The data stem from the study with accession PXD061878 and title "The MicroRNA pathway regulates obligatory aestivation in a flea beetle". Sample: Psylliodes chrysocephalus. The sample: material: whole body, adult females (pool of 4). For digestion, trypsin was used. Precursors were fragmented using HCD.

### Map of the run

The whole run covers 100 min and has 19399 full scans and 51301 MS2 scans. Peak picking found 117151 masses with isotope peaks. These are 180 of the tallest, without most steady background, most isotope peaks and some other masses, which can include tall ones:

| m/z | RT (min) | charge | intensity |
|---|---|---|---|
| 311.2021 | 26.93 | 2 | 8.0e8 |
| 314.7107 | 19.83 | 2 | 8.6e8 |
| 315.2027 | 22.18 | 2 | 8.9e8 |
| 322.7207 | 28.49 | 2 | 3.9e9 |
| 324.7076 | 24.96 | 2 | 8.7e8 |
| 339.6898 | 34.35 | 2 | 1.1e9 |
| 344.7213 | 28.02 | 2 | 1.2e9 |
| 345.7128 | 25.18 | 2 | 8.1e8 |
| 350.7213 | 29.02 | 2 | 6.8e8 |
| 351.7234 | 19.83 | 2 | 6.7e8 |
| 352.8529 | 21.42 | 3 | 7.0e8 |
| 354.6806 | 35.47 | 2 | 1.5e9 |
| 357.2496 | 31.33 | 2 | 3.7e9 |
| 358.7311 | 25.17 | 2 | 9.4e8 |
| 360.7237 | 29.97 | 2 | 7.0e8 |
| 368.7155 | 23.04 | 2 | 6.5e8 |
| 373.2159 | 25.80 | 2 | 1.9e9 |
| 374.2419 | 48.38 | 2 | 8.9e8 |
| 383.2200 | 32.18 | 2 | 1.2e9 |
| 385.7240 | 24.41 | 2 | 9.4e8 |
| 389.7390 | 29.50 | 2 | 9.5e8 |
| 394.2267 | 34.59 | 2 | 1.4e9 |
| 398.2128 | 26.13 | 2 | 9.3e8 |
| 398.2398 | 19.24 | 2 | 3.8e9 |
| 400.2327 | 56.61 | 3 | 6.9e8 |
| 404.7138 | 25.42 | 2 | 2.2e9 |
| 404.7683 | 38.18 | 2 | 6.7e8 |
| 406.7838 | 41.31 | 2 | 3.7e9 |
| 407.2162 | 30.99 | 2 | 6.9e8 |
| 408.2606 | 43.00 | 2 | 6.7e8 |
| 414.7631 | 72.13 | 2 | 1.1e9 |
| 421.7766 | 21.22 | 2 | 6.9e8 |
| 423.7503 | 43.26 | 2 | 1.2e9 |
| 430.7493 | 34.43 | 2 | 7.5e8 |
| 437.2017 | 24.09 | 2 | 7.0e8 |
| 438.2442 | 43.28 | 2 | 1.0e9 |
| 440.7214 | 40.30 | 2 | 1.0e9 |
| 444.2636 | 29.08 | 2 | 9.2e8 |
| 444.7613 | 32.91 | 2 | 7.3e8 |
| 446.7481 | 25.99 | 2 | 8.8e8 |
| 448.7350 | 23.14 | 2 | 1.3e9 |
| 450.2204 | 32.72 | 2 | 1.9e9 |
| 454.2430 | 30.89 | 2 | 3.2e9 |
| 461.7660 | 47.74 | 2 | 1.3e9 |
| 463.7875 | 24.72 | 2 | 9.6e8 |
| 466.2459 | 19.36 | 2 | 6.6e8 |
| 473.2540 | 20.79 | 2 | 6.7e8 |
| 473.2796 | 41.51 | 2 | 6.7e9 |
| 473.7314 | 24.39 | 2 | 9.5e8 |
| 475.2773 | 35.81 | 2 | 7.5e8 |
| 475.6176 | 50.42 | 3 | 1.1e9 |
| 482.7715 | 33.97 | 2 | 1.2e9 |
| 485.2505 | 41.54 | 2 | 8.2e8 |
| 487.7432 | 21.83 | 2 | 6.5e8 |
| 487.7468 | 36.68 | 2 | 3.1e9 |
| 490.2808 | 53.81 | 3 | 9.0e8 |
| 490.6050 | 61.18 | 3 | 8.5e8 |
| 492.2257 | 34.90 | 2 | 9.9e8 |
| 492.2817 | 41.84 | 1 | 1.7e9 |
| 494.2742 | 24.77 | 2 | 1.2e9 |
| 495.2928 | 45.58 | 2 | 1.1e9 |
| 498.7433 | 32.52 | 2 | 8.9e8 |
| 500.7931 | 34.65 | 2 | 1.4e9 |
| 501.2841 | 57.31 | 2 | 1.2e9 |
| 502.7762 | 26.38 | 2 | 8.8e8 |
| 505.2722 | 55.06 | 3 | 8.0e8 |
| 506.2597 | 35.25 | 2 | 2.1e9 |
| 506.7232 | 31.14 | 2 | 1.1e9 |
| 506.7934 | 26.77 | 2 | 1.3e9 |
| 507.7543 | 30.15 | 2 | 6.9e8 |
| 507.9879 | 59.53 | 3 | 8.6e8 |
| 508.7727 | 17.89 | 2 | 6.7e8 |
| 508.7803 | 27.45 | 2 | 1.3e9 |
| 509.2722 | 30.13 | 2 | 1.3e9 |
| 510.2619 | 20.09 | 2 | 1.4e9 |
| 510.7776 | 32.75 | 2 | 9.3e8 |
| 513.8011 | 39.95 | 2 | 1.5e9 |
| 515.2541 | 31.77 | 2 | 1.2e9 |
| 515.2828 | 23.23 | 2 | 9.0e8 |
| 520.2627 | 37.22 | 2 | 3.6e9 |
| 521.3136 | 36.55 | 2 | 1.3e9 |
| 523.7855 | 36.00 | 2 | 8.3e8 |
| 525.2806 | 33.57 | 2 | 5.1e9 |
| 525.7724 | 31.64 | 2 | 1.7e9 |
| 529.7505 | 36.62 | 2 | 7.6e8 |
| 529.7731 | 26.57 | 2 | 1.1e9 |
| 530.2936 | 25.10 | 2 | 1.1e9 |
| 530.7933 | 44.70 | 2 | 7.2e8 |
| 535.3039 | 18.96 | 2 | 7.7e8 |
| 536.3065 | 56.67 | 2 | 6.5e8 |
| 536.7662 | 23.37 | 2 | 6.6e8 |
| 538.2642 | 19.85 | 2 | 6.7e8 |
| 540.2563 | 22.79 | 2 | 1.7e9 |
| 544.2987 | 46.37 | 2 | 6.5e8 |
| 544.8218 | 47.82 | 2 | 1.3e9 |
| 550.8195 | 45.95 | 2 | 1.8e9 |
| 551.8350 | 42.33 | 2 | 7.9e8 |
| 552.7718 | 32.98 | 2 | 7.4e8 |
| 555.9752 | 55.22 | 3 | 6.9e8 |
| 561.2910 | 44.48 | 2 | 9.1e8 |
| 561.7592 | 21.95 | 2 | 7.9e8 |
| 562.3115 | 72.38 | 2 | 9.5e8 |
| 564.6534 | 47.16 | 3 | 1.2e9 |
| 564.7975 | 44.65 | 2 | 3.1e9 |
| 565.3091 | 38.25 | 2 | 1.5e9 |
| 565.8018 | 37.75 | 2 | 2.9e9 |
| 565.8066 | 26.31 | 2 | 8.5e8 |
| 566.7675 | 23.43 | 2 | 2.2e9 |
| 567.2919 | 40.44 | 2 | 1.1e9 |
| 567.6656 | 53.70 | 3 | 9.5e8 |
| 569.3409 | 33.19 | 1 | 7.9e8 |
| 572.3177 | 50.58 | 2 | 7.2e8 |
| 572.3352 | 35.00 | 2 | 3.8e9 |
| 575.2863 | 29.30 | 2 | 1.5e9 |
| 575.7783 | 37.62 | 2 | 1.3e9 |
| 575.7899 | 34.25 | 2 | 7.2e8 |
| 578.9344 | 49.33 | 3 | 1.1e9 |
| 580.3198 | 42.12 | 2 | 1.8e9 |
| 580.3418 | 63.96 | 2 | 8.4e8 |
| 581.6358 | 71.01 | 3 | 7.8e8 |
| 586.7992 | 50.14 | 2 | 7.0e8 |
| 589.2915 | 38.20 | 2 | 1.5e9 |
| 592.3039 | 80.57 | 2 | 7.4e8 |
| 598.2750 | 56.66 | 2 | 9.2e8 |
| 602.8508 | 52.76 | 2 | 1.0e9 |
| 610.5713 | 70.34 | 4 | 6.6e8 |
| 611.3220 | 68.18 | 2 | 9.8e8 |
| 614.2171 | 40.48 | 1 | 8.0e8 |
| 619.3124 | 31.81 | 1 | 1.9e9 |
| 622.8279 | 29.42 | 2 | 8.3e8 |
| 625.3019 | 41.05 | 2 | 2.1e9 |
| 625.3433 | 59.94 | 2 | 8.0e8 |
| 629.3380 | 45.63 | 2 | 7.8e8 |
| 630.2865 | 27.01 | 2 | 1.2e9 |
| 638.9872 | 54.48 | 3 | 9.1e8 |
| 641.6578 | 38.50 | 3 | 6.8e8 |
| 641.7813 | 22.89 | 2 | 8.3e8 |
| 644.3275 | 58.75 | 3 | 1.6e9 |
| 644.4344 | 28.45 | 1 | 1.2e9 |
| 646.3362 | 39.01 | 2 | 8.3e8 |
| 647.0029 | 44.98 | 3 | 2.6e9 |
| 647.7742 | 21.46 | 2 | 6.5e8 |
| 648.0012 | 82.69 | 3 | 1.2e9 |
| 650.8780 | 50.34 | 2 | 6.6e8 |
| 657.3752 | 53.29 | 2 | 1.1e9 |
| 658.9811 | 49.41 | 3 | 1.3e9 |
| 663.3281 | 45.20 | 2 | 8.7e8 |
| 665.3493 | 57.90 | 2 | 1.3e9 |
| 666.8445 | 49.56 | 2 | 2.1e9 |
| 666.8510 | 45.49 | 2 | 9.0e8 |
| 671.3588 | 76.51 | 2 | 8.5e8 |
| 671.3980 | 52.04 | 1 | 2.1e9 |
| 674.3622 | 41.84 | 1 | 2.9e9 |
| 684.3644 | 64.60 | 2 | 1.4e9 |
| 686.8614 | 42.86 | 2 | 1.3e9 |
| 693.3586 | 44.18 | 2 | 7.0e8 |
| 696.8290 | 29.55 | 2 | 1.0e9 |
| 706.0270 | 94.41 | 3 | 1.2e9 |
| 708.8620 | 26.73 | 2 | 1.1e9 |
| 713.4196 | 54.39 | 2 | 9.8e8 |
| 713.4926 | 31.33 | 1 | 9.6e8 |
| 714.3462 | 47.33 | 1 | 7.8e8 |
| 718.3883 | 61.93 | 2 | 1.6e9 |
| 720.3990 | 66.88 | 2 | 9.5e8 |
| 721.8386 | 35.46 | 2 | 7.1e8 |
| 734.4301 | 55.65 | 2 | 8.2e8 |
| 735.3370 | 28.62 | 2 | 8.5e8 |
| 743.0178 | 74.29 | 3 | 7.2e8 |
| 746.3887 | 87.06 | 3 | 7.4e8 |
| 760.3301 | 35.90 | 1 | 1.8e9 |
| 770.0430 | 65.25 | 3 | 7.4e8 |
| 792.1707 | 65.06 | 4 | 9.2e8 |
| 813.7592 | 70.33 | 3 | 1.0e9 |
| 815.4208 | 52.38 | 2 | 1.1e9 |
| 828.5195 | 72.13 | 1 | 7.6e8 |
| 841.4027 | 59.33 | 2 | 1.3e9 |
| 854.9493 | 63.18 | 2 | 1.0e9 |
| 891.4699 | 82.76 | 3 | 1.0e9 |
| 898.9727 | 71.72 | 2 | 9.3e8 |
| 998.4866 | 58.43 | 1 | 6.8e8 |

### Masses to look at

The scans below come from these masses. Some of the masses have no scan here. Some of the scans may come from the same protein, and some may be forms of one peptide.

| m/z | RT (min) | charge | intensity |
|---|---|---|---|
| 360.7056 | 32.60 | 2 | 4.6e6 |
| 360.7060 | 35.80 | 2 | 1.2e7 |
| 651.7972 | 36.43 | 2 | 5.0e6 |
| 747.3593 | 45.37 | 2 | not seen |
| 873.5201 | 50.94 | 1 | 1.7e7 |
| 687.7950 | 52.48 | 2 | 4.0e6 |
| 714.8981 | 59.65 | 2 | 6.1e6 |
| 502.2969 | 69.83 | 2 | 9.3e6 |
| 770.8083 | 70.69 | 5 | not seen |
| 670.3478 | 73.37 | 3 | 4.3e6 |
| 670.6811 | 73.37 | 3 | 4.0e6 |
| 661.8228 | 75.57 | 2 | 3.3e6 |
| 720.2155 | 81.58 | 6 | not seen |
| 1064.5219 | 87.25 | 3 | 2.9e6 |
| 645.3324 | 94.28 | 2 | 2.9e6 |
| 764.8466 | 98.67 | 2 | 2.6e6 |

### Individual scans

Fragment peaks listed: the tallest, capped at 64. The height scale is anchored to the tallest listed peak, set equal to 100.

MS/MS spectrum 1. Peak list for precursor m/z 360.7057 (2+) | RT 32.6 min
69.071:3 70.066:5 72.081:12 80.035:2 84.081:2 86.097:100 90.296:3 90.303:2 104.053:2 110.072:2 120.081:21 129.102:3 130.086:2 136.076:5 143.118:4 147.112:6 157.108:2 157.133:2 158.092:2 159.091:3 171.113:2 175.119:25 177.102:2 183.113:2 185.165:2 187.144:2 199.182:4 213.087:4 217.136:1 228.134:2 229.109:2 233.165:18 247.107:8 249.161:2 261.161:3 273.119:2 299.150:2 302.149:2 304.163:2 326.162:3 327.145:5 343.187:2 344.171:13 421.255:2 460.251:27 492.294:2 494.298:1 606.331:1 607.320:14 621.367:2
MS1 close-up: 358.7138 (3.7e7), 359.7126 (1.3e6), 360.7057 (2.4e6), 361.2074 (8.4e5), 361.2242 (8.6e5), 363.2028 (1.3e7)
Explained peaks: none
Shortlist: none found

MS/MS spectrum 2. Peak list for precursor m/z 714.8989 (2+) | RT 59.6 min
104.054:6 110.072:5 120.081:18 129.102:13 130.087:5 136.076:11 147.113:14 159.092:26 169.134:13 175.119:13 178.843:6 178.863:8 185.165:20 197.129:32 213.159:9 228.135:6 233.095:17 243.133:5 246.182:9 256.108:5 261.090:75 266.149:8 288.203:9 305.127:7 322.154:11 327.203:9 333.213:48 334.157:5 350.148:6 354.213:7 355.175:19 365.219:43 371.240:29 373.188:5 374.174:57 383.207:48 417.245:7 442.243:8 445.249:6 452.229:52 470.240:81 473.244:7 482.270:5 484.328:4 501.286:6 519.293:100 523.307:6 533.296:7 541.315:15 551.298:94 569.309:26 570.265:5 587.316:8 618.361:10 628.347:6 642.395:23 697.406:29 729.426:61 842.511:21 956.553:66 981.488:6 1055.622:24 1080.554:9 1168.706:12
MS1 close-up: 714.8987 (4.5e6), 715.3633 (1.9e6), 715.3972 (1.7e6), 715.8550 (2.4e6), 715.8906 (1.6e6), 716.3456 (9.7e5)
Explained peaks: 175.119 is y1 +R | 371.240 is y3 +PV | 484.328 is y4 +I | 642.395 is y6 +GT | 729.426 is y7 +S | 365.219 is y7^2 | 842.511 is y8 +L | 956.553 is y9 +N | 1055.622 is y10 +V | 1168.706 is y11 +L | 261.090 is b2 +ME | 374.174 is b3 +L | 473.244 is b4 +V | 354.213 is y3-NH3 | 570.265 is b5-NH3 | 233.095 is a2 | 445.249 is a4 | 327.203 is LVN internal | 104.054 is imm(M)
Shortlist:
- MELVNLSGTIPVR (firm, 99%)
Protein: Tumor susceptibility gene 101 protein (PSYICH_LOCUS13894, A0A9P0DA44)

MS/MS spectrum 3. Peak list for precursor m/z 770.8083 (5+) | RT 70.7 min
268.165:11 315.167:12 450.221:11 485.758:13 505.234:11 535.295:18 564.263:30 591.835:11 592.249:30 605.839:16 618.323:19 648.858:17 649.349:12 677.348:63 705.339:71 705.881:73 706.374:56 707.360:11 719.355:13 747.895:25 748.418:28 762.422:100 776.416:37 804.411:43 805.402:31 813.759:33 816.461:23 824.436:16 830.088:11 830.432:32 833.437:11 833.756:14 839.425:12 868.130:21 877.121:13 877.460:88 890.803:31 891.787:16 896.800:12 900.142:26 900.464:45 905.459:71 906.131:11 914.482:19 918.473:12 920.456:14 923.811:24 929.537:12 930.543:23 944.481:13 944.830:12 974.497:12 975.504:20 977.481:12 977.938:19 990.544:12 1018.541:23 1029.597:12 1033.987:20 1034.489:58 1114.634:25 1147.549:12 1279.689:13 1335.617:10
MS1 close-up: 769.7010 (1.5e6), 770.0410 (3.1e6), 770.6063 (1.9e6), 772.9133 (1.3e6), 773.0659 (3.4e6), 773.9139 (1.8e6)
Explained peaks: none
Shortlist: no confident match

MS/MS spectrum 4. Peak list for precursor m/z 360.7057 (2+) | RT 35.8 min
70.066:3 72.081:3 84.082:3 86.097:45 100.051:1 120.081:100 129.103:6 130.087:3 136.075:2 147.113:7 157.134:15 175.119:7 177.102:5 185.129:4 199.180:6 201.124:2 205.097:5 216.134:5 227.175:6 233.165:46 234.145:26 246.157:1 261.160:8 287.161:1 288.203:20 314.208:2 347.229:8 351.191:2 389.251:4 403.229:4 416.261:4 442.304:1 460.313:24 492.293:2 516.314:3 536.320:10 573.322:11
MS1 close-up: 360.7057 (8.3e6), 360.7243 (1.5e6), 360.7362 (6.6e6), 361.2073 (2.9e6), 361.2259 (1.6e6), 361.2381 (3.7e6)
Explained peaks: 147.113 is y1 +K | 261.160 is y2 +N | 403.229 is y4 +AA | 129.103 is y1-H2O | 130.087 is y1-NH3 | 177.102 is GF-CO internal | 205.097 is GF internal | 84.082 is imm(K-NH3) | 86.097 is imm(L/I) | 120.081 is imm(F)
Shortlist:
- LGFAANK (speculative, 30%)
Protein: Actin-related protein 3 (PSYICH_LOCUS3350, A0A9P0CMN3), if the peptide is right

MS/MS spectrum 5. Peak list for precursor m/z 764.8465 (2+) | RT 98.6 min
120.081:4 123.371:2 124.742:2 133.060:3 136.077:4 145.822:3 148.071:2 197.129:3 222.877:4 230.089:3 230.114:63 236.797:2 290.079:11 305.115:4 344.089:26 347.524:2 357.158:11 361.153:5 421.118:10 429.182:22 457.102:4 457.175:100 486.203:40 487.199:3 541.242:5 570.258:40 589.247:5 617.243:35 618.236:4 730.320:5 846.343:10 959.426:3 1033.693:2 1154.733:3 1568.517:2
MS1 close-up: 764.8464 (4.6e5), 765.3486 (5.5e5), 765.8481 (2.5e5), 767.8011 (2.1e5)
Explained peaks: 133.060 is y1 +N | 230.114 is y2 +P | 361.153 is y3 +M | 846.343 is y7 | 959.426 is y8 +I | 344.089 is b3 +C(+39.99)AE | 457.175 is b4 +L | 570.258 is b5 +L | 429.182 is a4 | 197.129 is PV internal | 290.079 is C(+57.02)E internal | 357.158 is PVC(+57.02) internal | 421.118 is C(+57.02)EM internal | 486.203 is PVC(+57.02)E internal | 617.243 is PVC(+57.02)EM internal
Shortlist:
- C(+39.99)AELLIPVC(+57.02)EMPN (fair, 70%)
Protein: C-type lectin domain-containing protein (PSYICH_LOCUS11206, A0A9P0GIU7), if the peptide is right

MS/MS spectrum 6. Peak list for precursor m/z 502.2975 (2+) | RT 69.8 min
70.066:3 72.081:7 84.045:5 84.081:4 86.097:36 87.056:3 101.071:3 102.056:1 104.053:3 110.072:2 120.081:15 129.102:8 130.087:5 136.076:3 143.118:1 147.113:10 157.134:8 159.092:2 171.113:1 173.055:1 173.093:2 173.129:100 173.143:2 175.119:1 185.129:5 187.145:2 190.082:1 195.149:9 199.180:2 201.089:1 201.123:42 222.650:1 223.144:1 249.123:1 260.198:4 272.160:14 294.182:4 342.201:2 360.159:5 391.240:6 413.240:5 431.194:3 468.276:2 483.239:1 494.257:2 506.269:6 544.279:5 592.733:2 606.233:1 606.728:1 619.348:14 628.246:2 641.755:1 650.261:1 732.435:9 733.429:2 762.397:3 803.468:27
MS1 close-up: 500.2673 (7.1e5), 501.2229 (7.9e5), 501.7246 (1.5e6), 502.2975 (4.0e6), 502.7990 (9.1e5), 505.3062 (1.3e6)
Explained peaks: 147.113 is y1 +K | 260.198 is y2 +L | 391.240 is y3 +M | 506.269 is y4 +D | 619.348 is y5 +L | 732.435 is y6 +I | 803.468 is y7 +A | 201.123 is b2 +SL | 272.160 is b3 +A | 129.102 is y1-H2O | 130.087 is y1-NH3 | 173.129 is a2 | 157.134 is LA-CO internal | 185.129 is LA internal | 342.201 is ILD internal | 360.159 is LDM internal | 413.240 is AILD internal | 84.081 is imm(K-NH3) | 86.097 is imm(L/I) | 104.053 is imm(M)
Shortlist:
- SLAILDMLK (firm, 99%)
Protein: LRRCT domain-containing protein (PSYICH_LOCUS11682, A0A9P0GCH7)

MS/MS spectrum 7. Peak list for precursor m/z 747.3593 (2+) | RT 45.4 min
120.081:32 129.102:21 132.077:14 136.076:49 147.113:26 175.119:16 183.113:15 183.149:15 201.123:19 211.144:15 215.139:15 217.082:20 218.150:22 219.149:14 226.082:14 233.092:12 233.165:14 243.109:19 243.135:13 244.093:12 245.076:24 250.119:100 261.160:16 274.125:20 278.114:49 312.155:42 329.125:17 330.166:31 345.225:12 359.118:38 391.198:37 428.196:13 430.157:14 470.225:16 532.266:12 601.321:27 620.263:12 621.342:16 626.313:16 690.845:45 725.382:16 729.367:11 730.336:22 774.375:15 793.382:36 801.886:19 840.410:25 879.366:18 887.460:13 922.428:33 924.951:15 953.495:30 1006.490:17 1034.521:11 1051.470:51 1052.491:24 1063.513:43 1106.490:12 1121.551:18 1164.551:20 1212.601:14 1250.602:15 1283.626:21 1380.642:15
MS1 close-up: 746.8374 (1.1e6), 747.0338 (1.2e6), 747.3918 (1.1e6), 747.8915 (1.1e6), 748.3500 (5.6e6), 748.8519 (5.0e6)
Explained peaks: 175.119 is y1 +R | 345.225 is y3 +GL | 621.342 is y5 +FE | 793.382 is y7 +GD | 922.428 is y8 +E | 1051.470 is y9 +E | 1164.551 is y10 +I | 201.123 is b2 +IS | 330.166 is b3 +E | 183.113 is b2-H2O | 312.155 is b3-H2O | 120.081 is imm(F)
Shortlist:
- ISEIEEGDFEGLR (firm, 99%)
Protein: LRRCT domain-containing protein (PSYICH_LOCUS11682, A0A9P0GCH7)

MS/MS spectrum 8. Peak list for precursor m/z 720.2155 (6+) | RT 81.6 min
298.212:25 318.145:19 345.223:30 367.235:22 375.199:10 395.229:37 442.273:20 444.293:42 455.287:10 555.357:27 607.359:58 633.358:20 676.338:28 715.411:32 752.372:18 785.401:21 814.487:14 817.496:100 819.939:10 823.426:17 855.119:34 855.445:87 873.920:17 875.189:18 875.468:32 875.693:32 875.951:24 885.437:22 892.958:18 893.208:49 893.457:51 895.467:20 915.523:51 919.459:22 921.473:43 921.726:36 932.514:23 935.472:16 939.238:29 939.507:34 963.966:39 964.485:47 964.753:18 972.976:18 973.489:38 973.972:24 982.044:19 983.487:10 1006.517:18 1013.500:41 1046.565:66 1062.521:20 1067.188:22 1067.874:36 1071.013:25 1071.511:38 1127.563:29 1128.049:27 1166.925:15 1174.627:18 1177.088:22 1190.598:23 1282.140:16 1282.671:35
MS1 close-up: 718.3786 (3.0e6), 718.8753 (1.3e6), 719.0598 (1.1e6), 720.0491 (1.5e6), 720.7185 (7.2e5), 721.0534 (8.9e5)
Explained peaks: none
Shortlist: no confident match

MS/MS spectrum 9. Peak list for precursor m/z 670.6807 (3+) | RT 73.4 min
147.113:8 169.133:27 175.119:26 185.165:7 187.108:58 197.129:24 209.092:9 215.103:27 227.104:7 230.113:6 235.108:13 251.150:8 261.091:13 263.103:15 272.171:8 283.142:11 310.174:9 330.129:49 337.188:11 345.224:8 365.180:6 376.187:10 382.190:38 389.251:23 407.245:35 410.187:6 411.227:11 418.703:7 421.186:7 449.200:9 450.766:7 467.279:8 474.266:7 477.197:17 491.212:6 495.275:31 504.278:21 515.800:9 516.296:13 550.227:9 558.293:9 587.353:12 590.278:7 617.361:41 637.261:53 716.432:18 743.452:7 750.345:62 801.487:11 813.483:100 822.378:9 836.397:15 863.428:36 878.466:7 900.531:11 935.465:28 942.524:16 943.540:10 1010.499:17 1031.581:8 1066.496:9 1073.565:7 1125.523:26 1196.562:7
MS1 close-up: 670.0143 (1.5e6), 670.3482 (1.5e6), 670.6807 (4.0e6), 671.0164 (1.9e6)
Explained peaks: 175.119 is y1 +R | 389.251 is y3 +TL | 504.278 is y4 +D | 617.361 is y5 +L | 716.432 is y6 +V | 813.483 is y7 +P | 407.245 is y7^2 | 942.524 is y8 +E | 1073.565 is y9 +M | 382.190 is b3 +LMH | 495.275 is b4 +I | 836.397 is b7 +PED | 418.703 is b7^2 | 935.465 is b8 +V | 467.279 is a4
Shortlist:
- LMHIPEDVMEPVLDTLR at M+2 (firm, 99%)
Protein: LRRCT domain-containing protein (PSYICH_LOCUS11682, A0A9P0GCH7)

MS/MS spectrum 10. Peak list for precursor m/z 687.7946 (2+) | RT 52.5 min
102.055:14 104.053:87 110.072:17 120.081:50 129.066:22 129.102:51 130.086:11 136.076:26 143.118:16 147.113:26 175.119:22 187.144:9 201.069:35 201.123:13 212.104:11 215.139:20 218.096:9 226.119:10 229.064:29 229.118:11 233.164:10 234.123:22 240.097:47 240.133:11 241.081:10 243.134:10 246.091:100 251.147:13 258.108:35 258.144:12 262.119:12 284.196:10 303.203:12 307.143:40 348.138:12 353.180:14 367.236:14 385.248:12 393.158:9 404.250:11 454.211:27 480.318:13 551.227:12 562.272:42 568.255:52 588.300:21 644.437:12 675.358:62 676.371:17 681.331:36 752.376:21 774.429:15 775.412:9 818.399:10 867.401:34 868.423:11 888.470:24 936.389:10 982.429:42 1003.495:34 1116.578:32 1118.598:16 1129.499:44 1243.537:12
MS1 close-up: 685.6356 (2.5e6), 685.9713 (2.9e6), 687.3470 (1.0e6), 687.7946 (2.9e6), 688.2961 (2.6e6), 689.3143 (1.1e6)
Explained peaks: 147.113 is y1 +K | 307.143 is y2 +C(+57.02) | 454.211 is y3 +F | 568.255 is y4 +N | 752.376 is y6 +AI | 867.401 is y7 +D | 982.429 is y8 +D | 1129.499 is y9 +F | 1243.537 is y10 +N | 246.091 is b2 +MN | 393.158 is b3 +F | 129.102 is y1-H2O | 130.086 is y1-NH3 | 551.227 is y4-NH3 | 229.064 is b2-NH3 | 218.096 is a2 | 234.123 is NF-CO internal | 262.119 is NF internal | 104.053 is imm(M) | 120.081 is imm(F)
Shortlist:
- MNFDDAINFC(+57.02)K (firm, 99%)
Protein: C-type lectin domain-containing protein (PSYICH_LOCUS11206, A0A9P0GIU7)

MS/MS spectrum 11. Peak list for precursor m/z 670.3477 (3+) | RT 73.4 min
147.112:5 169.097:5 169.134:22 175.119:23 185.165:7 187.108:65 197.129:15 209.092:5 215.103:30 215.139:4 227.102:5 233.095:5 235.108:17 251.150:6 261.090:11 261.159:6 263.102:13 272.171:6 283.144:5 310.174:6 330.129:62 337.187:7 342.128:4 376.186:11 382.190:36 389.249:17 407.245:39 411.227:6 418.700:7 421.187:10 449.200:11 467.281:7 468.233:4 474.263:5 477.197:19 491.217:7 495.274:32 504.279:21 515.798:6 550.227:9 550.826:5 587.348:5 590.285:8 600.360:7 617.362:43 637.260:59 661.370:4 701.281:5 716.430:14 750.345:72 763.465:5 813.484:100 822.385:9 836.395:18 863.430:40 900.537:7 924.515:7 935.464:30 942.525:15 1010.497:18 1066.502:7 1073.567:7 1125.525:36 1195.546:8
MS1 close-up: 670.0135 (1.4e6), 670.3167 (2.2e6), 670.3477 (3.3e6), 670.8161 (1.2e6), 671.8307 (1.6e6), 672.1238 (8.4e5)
Explained peaks: 175.119 is y1 +R | 389.249 is y3 +TL | 504.279 is y4 +D | 617.362 is y5 +L | 716.430 is y6 +V | 813.484 is y7 +P | 407.245 is y7^2 | 942.525 is y8 +E | 1073.567 is y9 +M | 382.190 is b3 +LMH | 495.274 is b4 +I | 836.395 is b7 +PED | 418.700 is b7^2 | 935.464 is b8 +V | 468.233 is b8^2 | 1066.502 is b9 +M | 1195.546 is b10 +E | 924.515 is y8-H2O | 467.281 is a4 | 342.128 is PED internal | 701.281 is PEDVME internal
Shortlist:
- LMHIPEDVMEPVLDTLR at M+1 (firm, 99%)
Protein: LRRCT domain-containing protein (PSYICH_LOCUS11682, A0A9P0GCH7)

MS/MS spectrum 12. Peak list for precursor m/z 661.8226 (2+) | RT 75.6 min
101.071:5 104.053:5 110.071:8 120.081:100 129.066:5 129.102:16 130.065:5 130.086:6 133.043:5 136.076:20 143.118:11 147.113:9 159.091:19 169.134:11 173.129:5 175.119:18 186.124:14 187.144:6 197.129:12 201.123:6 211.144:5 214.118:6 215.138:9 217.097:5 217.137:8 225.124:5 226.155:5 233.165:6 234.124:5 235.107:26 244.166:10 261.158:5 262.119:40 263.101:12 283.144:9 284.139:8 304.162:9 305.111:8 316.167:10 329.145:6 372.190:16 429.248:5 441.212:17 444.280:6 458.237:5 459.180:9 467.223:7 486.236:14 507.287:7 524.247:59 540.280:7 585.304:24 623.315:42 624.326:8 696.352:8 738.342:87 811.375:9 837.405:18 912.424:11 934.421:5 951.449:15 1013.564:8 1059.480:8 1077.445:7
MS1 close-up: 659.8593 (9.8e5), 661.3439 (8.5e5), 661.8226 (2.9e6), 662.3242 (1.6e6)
Explained peaks: 175.119 is y1 +R | 304.162 is y2 +E | 467.223 is y3 +Y | 524.247 is y4 +G | 623.315 is y5 +V | 738.342 is y6 +D | 837.405 is y7 +V | 951.449 is y8 +N | 225.124 is b2 +(-17.03)-QL | 372.190 is b3 +F | 486.236 is b4 +N | 585.304 is b5 +V | 934.421 is y8-NH3 | 197.129 is a2 | 458.237 is a4 | 186.124 is NV-CO internal | 214.118 is NV internal | 233.165 is LF-CO internal | 234.124 is FN-CO internal | 261.158 is LF internal | 262.119 is FN internal | 329.145 is NVD internal | 101.071 is imm(Q) | 120.081 is imm(F) | 136.076 is imm(Y)
Shortlist:
- (-17.03)-QLFNVDVGYER (firm, 99%)
Protein: Actin-related protein 3 (PSYICH_LOCUS3350, A0A9P0CMN3)

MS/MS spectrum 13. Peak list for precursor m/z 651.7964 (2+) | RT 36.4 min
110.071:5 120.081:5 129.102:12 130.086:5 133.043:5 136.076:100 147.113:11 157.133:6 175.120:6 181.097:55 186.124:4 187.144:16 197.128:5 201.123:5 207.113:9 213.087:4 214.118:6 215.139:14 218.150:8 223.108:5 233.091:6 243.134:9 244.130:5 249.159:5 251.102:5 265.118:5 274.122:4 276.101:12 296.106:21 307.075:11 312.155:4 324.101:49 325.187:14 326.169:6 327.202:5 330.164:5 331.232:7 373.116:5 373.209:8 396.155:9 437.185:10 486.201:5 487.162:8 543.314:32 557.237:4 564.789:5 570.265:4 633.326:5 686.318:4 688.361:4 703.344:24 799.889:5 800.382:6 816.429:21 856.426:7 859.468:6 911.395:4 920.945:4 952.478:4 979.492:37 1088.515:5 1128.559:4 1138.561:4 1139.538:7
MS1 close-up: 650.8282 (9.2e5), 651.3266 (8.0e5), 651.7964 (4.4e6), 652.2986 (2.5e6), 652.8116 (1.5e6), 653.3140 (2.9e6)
Explained peaks: 147.113 is y1 +K | 218.150 is y2 +A | 331.232 is y3 +I | 543.314 is y5 +PD | 703.344 is y6 +C(+57.02) | 816.429 is y7 +I | 979.492 is y8 +Y | 570.265 is y9^2 +C(+57.02) | 324.101 is b2 +YC(+57.02) | 487.162 is b3 +Y | 129.102 is y1-H2O | 130.086 is y1-NH3 | 201.123 is y2-NH3 | 686.318 is y6-NH3 | 296.106 is a2 | 213.087 is PD internal | 274.122 is IC(+57.02) internal | 326.169 is PDI internal | 373.116 is C(+57.02)PD internal | 437.185 is C(+57.02)YI internal | 486.201 is IC(+57.02)PD internal | 133.043 is imm(C(cam)) | 136.076 is imm(Y)
Shortlist:
- YC(+57.02)YIC(+57.02)PDIAK (firm, 99%)
Protein: Actin-related protein 3 (PSYICH_LOCUS3350, A0A9P0CMN3)

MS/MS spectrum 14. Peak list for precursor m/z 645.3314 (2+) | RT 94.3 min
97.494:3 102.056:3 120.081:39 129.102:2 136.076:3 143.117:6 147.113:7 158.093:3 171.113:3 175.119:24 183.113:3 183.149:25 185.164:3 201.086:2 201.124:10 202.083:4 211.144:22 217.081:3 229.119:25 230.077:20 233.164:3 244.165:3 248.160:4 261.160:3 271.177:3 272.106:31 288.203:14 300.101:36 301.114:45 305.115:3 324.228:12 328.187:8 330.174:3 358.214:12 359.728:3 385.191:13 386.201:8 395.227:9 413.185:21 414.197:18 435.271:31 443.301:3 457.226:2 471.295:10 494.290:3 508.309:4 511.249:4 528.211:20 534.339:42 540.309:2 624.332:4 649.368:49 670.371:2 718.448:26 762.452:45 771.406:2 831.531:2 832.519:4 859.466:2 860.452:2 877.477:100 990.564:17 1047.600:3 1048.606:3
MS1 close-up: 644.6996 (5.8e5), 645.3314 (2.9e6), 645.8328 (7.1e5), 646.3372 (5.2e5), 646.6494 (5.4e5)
Explained peaks: 175.119 is y1 +R | 288.203 is y2 +L | 435.271 is y3 +F | 534.339 is y4 +V | 649.368 is y5 +D | 762.452 is y6 +L | 877.477 is y7 +D | 990.564 is y8 +I | 300.101 is b3 +C(+39.99)GV | 413.185 is b4 +I | 528.211 is b5 +D | 158.093 is y1-NH3 | 271.177 is y2-NH3 | 859.466 is y7-H2O | 860.452 is y7-NH3 | 272.106 is a3 | 385.191 is a4 | 201.124 is ID-CO internal | 229.119 is ID internal | 233.164 is FL-CO internal | 261.160 is FL internal | 328.187 is VID internal | 457.226 is IDLD internal | 120.081 is imm(F)
Shortlist:
- C(+39.99)GVIDLDVFLR (fair, 70%)
Protein: Tumor susceptibility gene 101 protein (PSYICH_LOCUS13894, A0A9P0DA44), if the peptide is right

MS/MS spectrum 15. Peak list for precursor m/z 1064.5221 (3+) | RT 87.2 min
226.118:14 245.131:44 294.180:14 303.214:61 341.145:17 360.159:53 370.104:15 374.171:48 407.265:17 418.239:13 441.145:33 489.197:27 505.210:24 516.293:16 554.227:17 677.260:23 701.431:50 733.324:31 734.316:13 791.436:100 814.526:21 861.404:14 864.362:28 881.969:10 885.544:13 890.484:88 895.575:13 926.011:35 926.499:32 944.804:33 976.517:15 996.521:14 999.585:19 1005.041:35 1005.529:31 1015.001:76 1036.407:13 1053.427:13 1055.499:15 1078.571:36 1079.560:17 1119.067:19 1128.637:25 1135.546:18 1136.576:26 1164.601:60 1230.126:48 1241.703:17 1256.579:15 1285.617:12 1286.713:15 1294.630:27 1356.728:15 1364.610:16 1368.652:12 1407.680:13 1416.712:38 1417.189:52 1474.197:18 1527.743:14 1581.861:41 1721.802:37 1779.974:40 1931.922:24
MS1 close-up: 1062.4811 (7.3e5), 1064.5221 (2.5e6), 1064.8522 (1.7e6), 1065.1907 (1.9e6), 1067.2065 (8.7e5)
Explained peaks: 303.214 is y2 +KR | 418.239 is y3 +D | 701.431 is y6 +GLL | 814.526 is y7 +I | 885.544 is y8 +A | 999.585 is y9 +N | 1128.637 is y10 +E | 1241.703 is y11 +I | 1356.728 is y12 +D | 1581.861 is y14 +PQ | 791.436 is y14^2 | 1779.974 is y16 +PT | 890.484 is y16^2 | 926.011 is y17^2 +A | 976.517 is y18^2 +T | 1005.041 is y19^2 +G | 1078.571 is y20^2 +F | 1164.601 is y22^2 +GD | 1230.126 is y23^2 +M | 1294.630 is y24^2 +E | 1416.712 is y26^2 +PF | 944.804 is y26^3 | 1474.197 is y27^2 +D | 245.131 is b2 +ML | 360.159 is b3 +D | 733.324 is b6 +PFE | 864.362 is b7 +M | 1036.407 is b9 +GD | 881.969 is y16-NH3^2 | 996.521 is y19-NH3^2 | 1285.617 is y24-H2O^2 | 1407.680 is y26-H2O^2 | 226.118 is PQ internal | 341.145 is PQD internal | 374.171 is PFE internal | 489.197 is DPFE internal | 505.210 is PFEM internal | 677.260 is PFEMGD internal
Shortlist:
- MLDPFEMGDFGTAPTPQDIENAIGLLDKR (firm, 99%)
Protein: PID domain-containing protein (PSYICH_LOCUS6145, A0A9P0CLB6)

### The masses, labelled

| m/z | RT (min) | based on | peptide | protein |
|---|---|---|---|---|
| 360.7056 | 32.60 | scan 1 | unlabelled | - |
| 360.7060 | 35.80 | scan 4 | LGFAANK (only a guess) | Actin-related protein 3 (A0A9P0CMN3), if the peptide is right |
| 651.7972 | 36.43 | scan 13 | YC(+57.02)YIC(+57.02)PDIAK | Actin-related protein 3 (A0A9P0CMN3) |
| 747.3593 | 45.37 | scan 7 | ISEIEEGDFEGLR | LRRCT domain-containing protein (A0A9P0GCH7) |
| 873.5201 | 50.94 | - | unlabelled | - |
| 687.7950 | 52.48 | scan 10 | MNFDDAINFC(+57.02)K | C-type lectin domain-containing protein (A0A9P0GIU7) |
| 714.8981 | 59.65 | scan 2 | MELVNLSGTIPVR | Tumor susceptibility gene 101 protein (A0A9P0DA44) |
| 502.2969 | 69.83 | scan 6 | SLAILDMLK | LRRCT domain-containing protein (A0A9P0GCH7) |
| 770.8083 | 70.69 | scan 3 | unlabelled | - |
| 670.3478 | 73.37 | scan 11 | LMHIPEDVMEPVLDTLR at M+1 | LRRCT domain-containing protein (A0A9P0GCH7) |
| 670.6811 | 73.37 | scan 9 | LMHIPEDVMEPVLDTLR at M+2 | LRRCT domain-containing protein (A0A9P0GCH7) |
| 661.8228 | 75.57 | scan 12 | (-17.03)-QLFNVDVGYER | Actin-related protein 3 (A0A9P0CMN3) |
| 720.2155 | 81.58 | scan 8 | unlabelled | - |
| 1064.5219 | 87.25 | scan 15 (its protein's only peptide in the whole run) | MLDPFEMGDFGTAPTPQDIENAIGLLDKR | PID domain-containing protein (A0A9P0CLB6) (rests on one peptide) |
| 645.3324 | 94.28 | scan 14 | C(+39.99)GVIDLDVFLR (uncertain) | Tumor susceptibility gene 101 protein (A0A9P0DA44), if the peptide is right |
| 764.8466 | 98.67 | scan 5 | C(+39.99)AELLIPVC(+57.02)EMPN (uncertain) | C-type lectin domain-containing protein (A0A9P0GIU7), if the peptide is right |

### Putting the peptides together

- Scans 6, 7, 9 and 11: 3 peptides of LRRCT domain-containing protein (PSYICH_LOCUS11682, A0A9P0GCH7). These scans cover residues 215-223, 232-244 and 378-394 of its 491 residues.
- Scans 12 and 13: 2 peptides of Actin-related protein 3 (PSYICH_LOCUS3350, A0A9P0CMN3). These scans cover residues 230-239 and 264-274 of its 417 residues. Scan 4 may belong here too.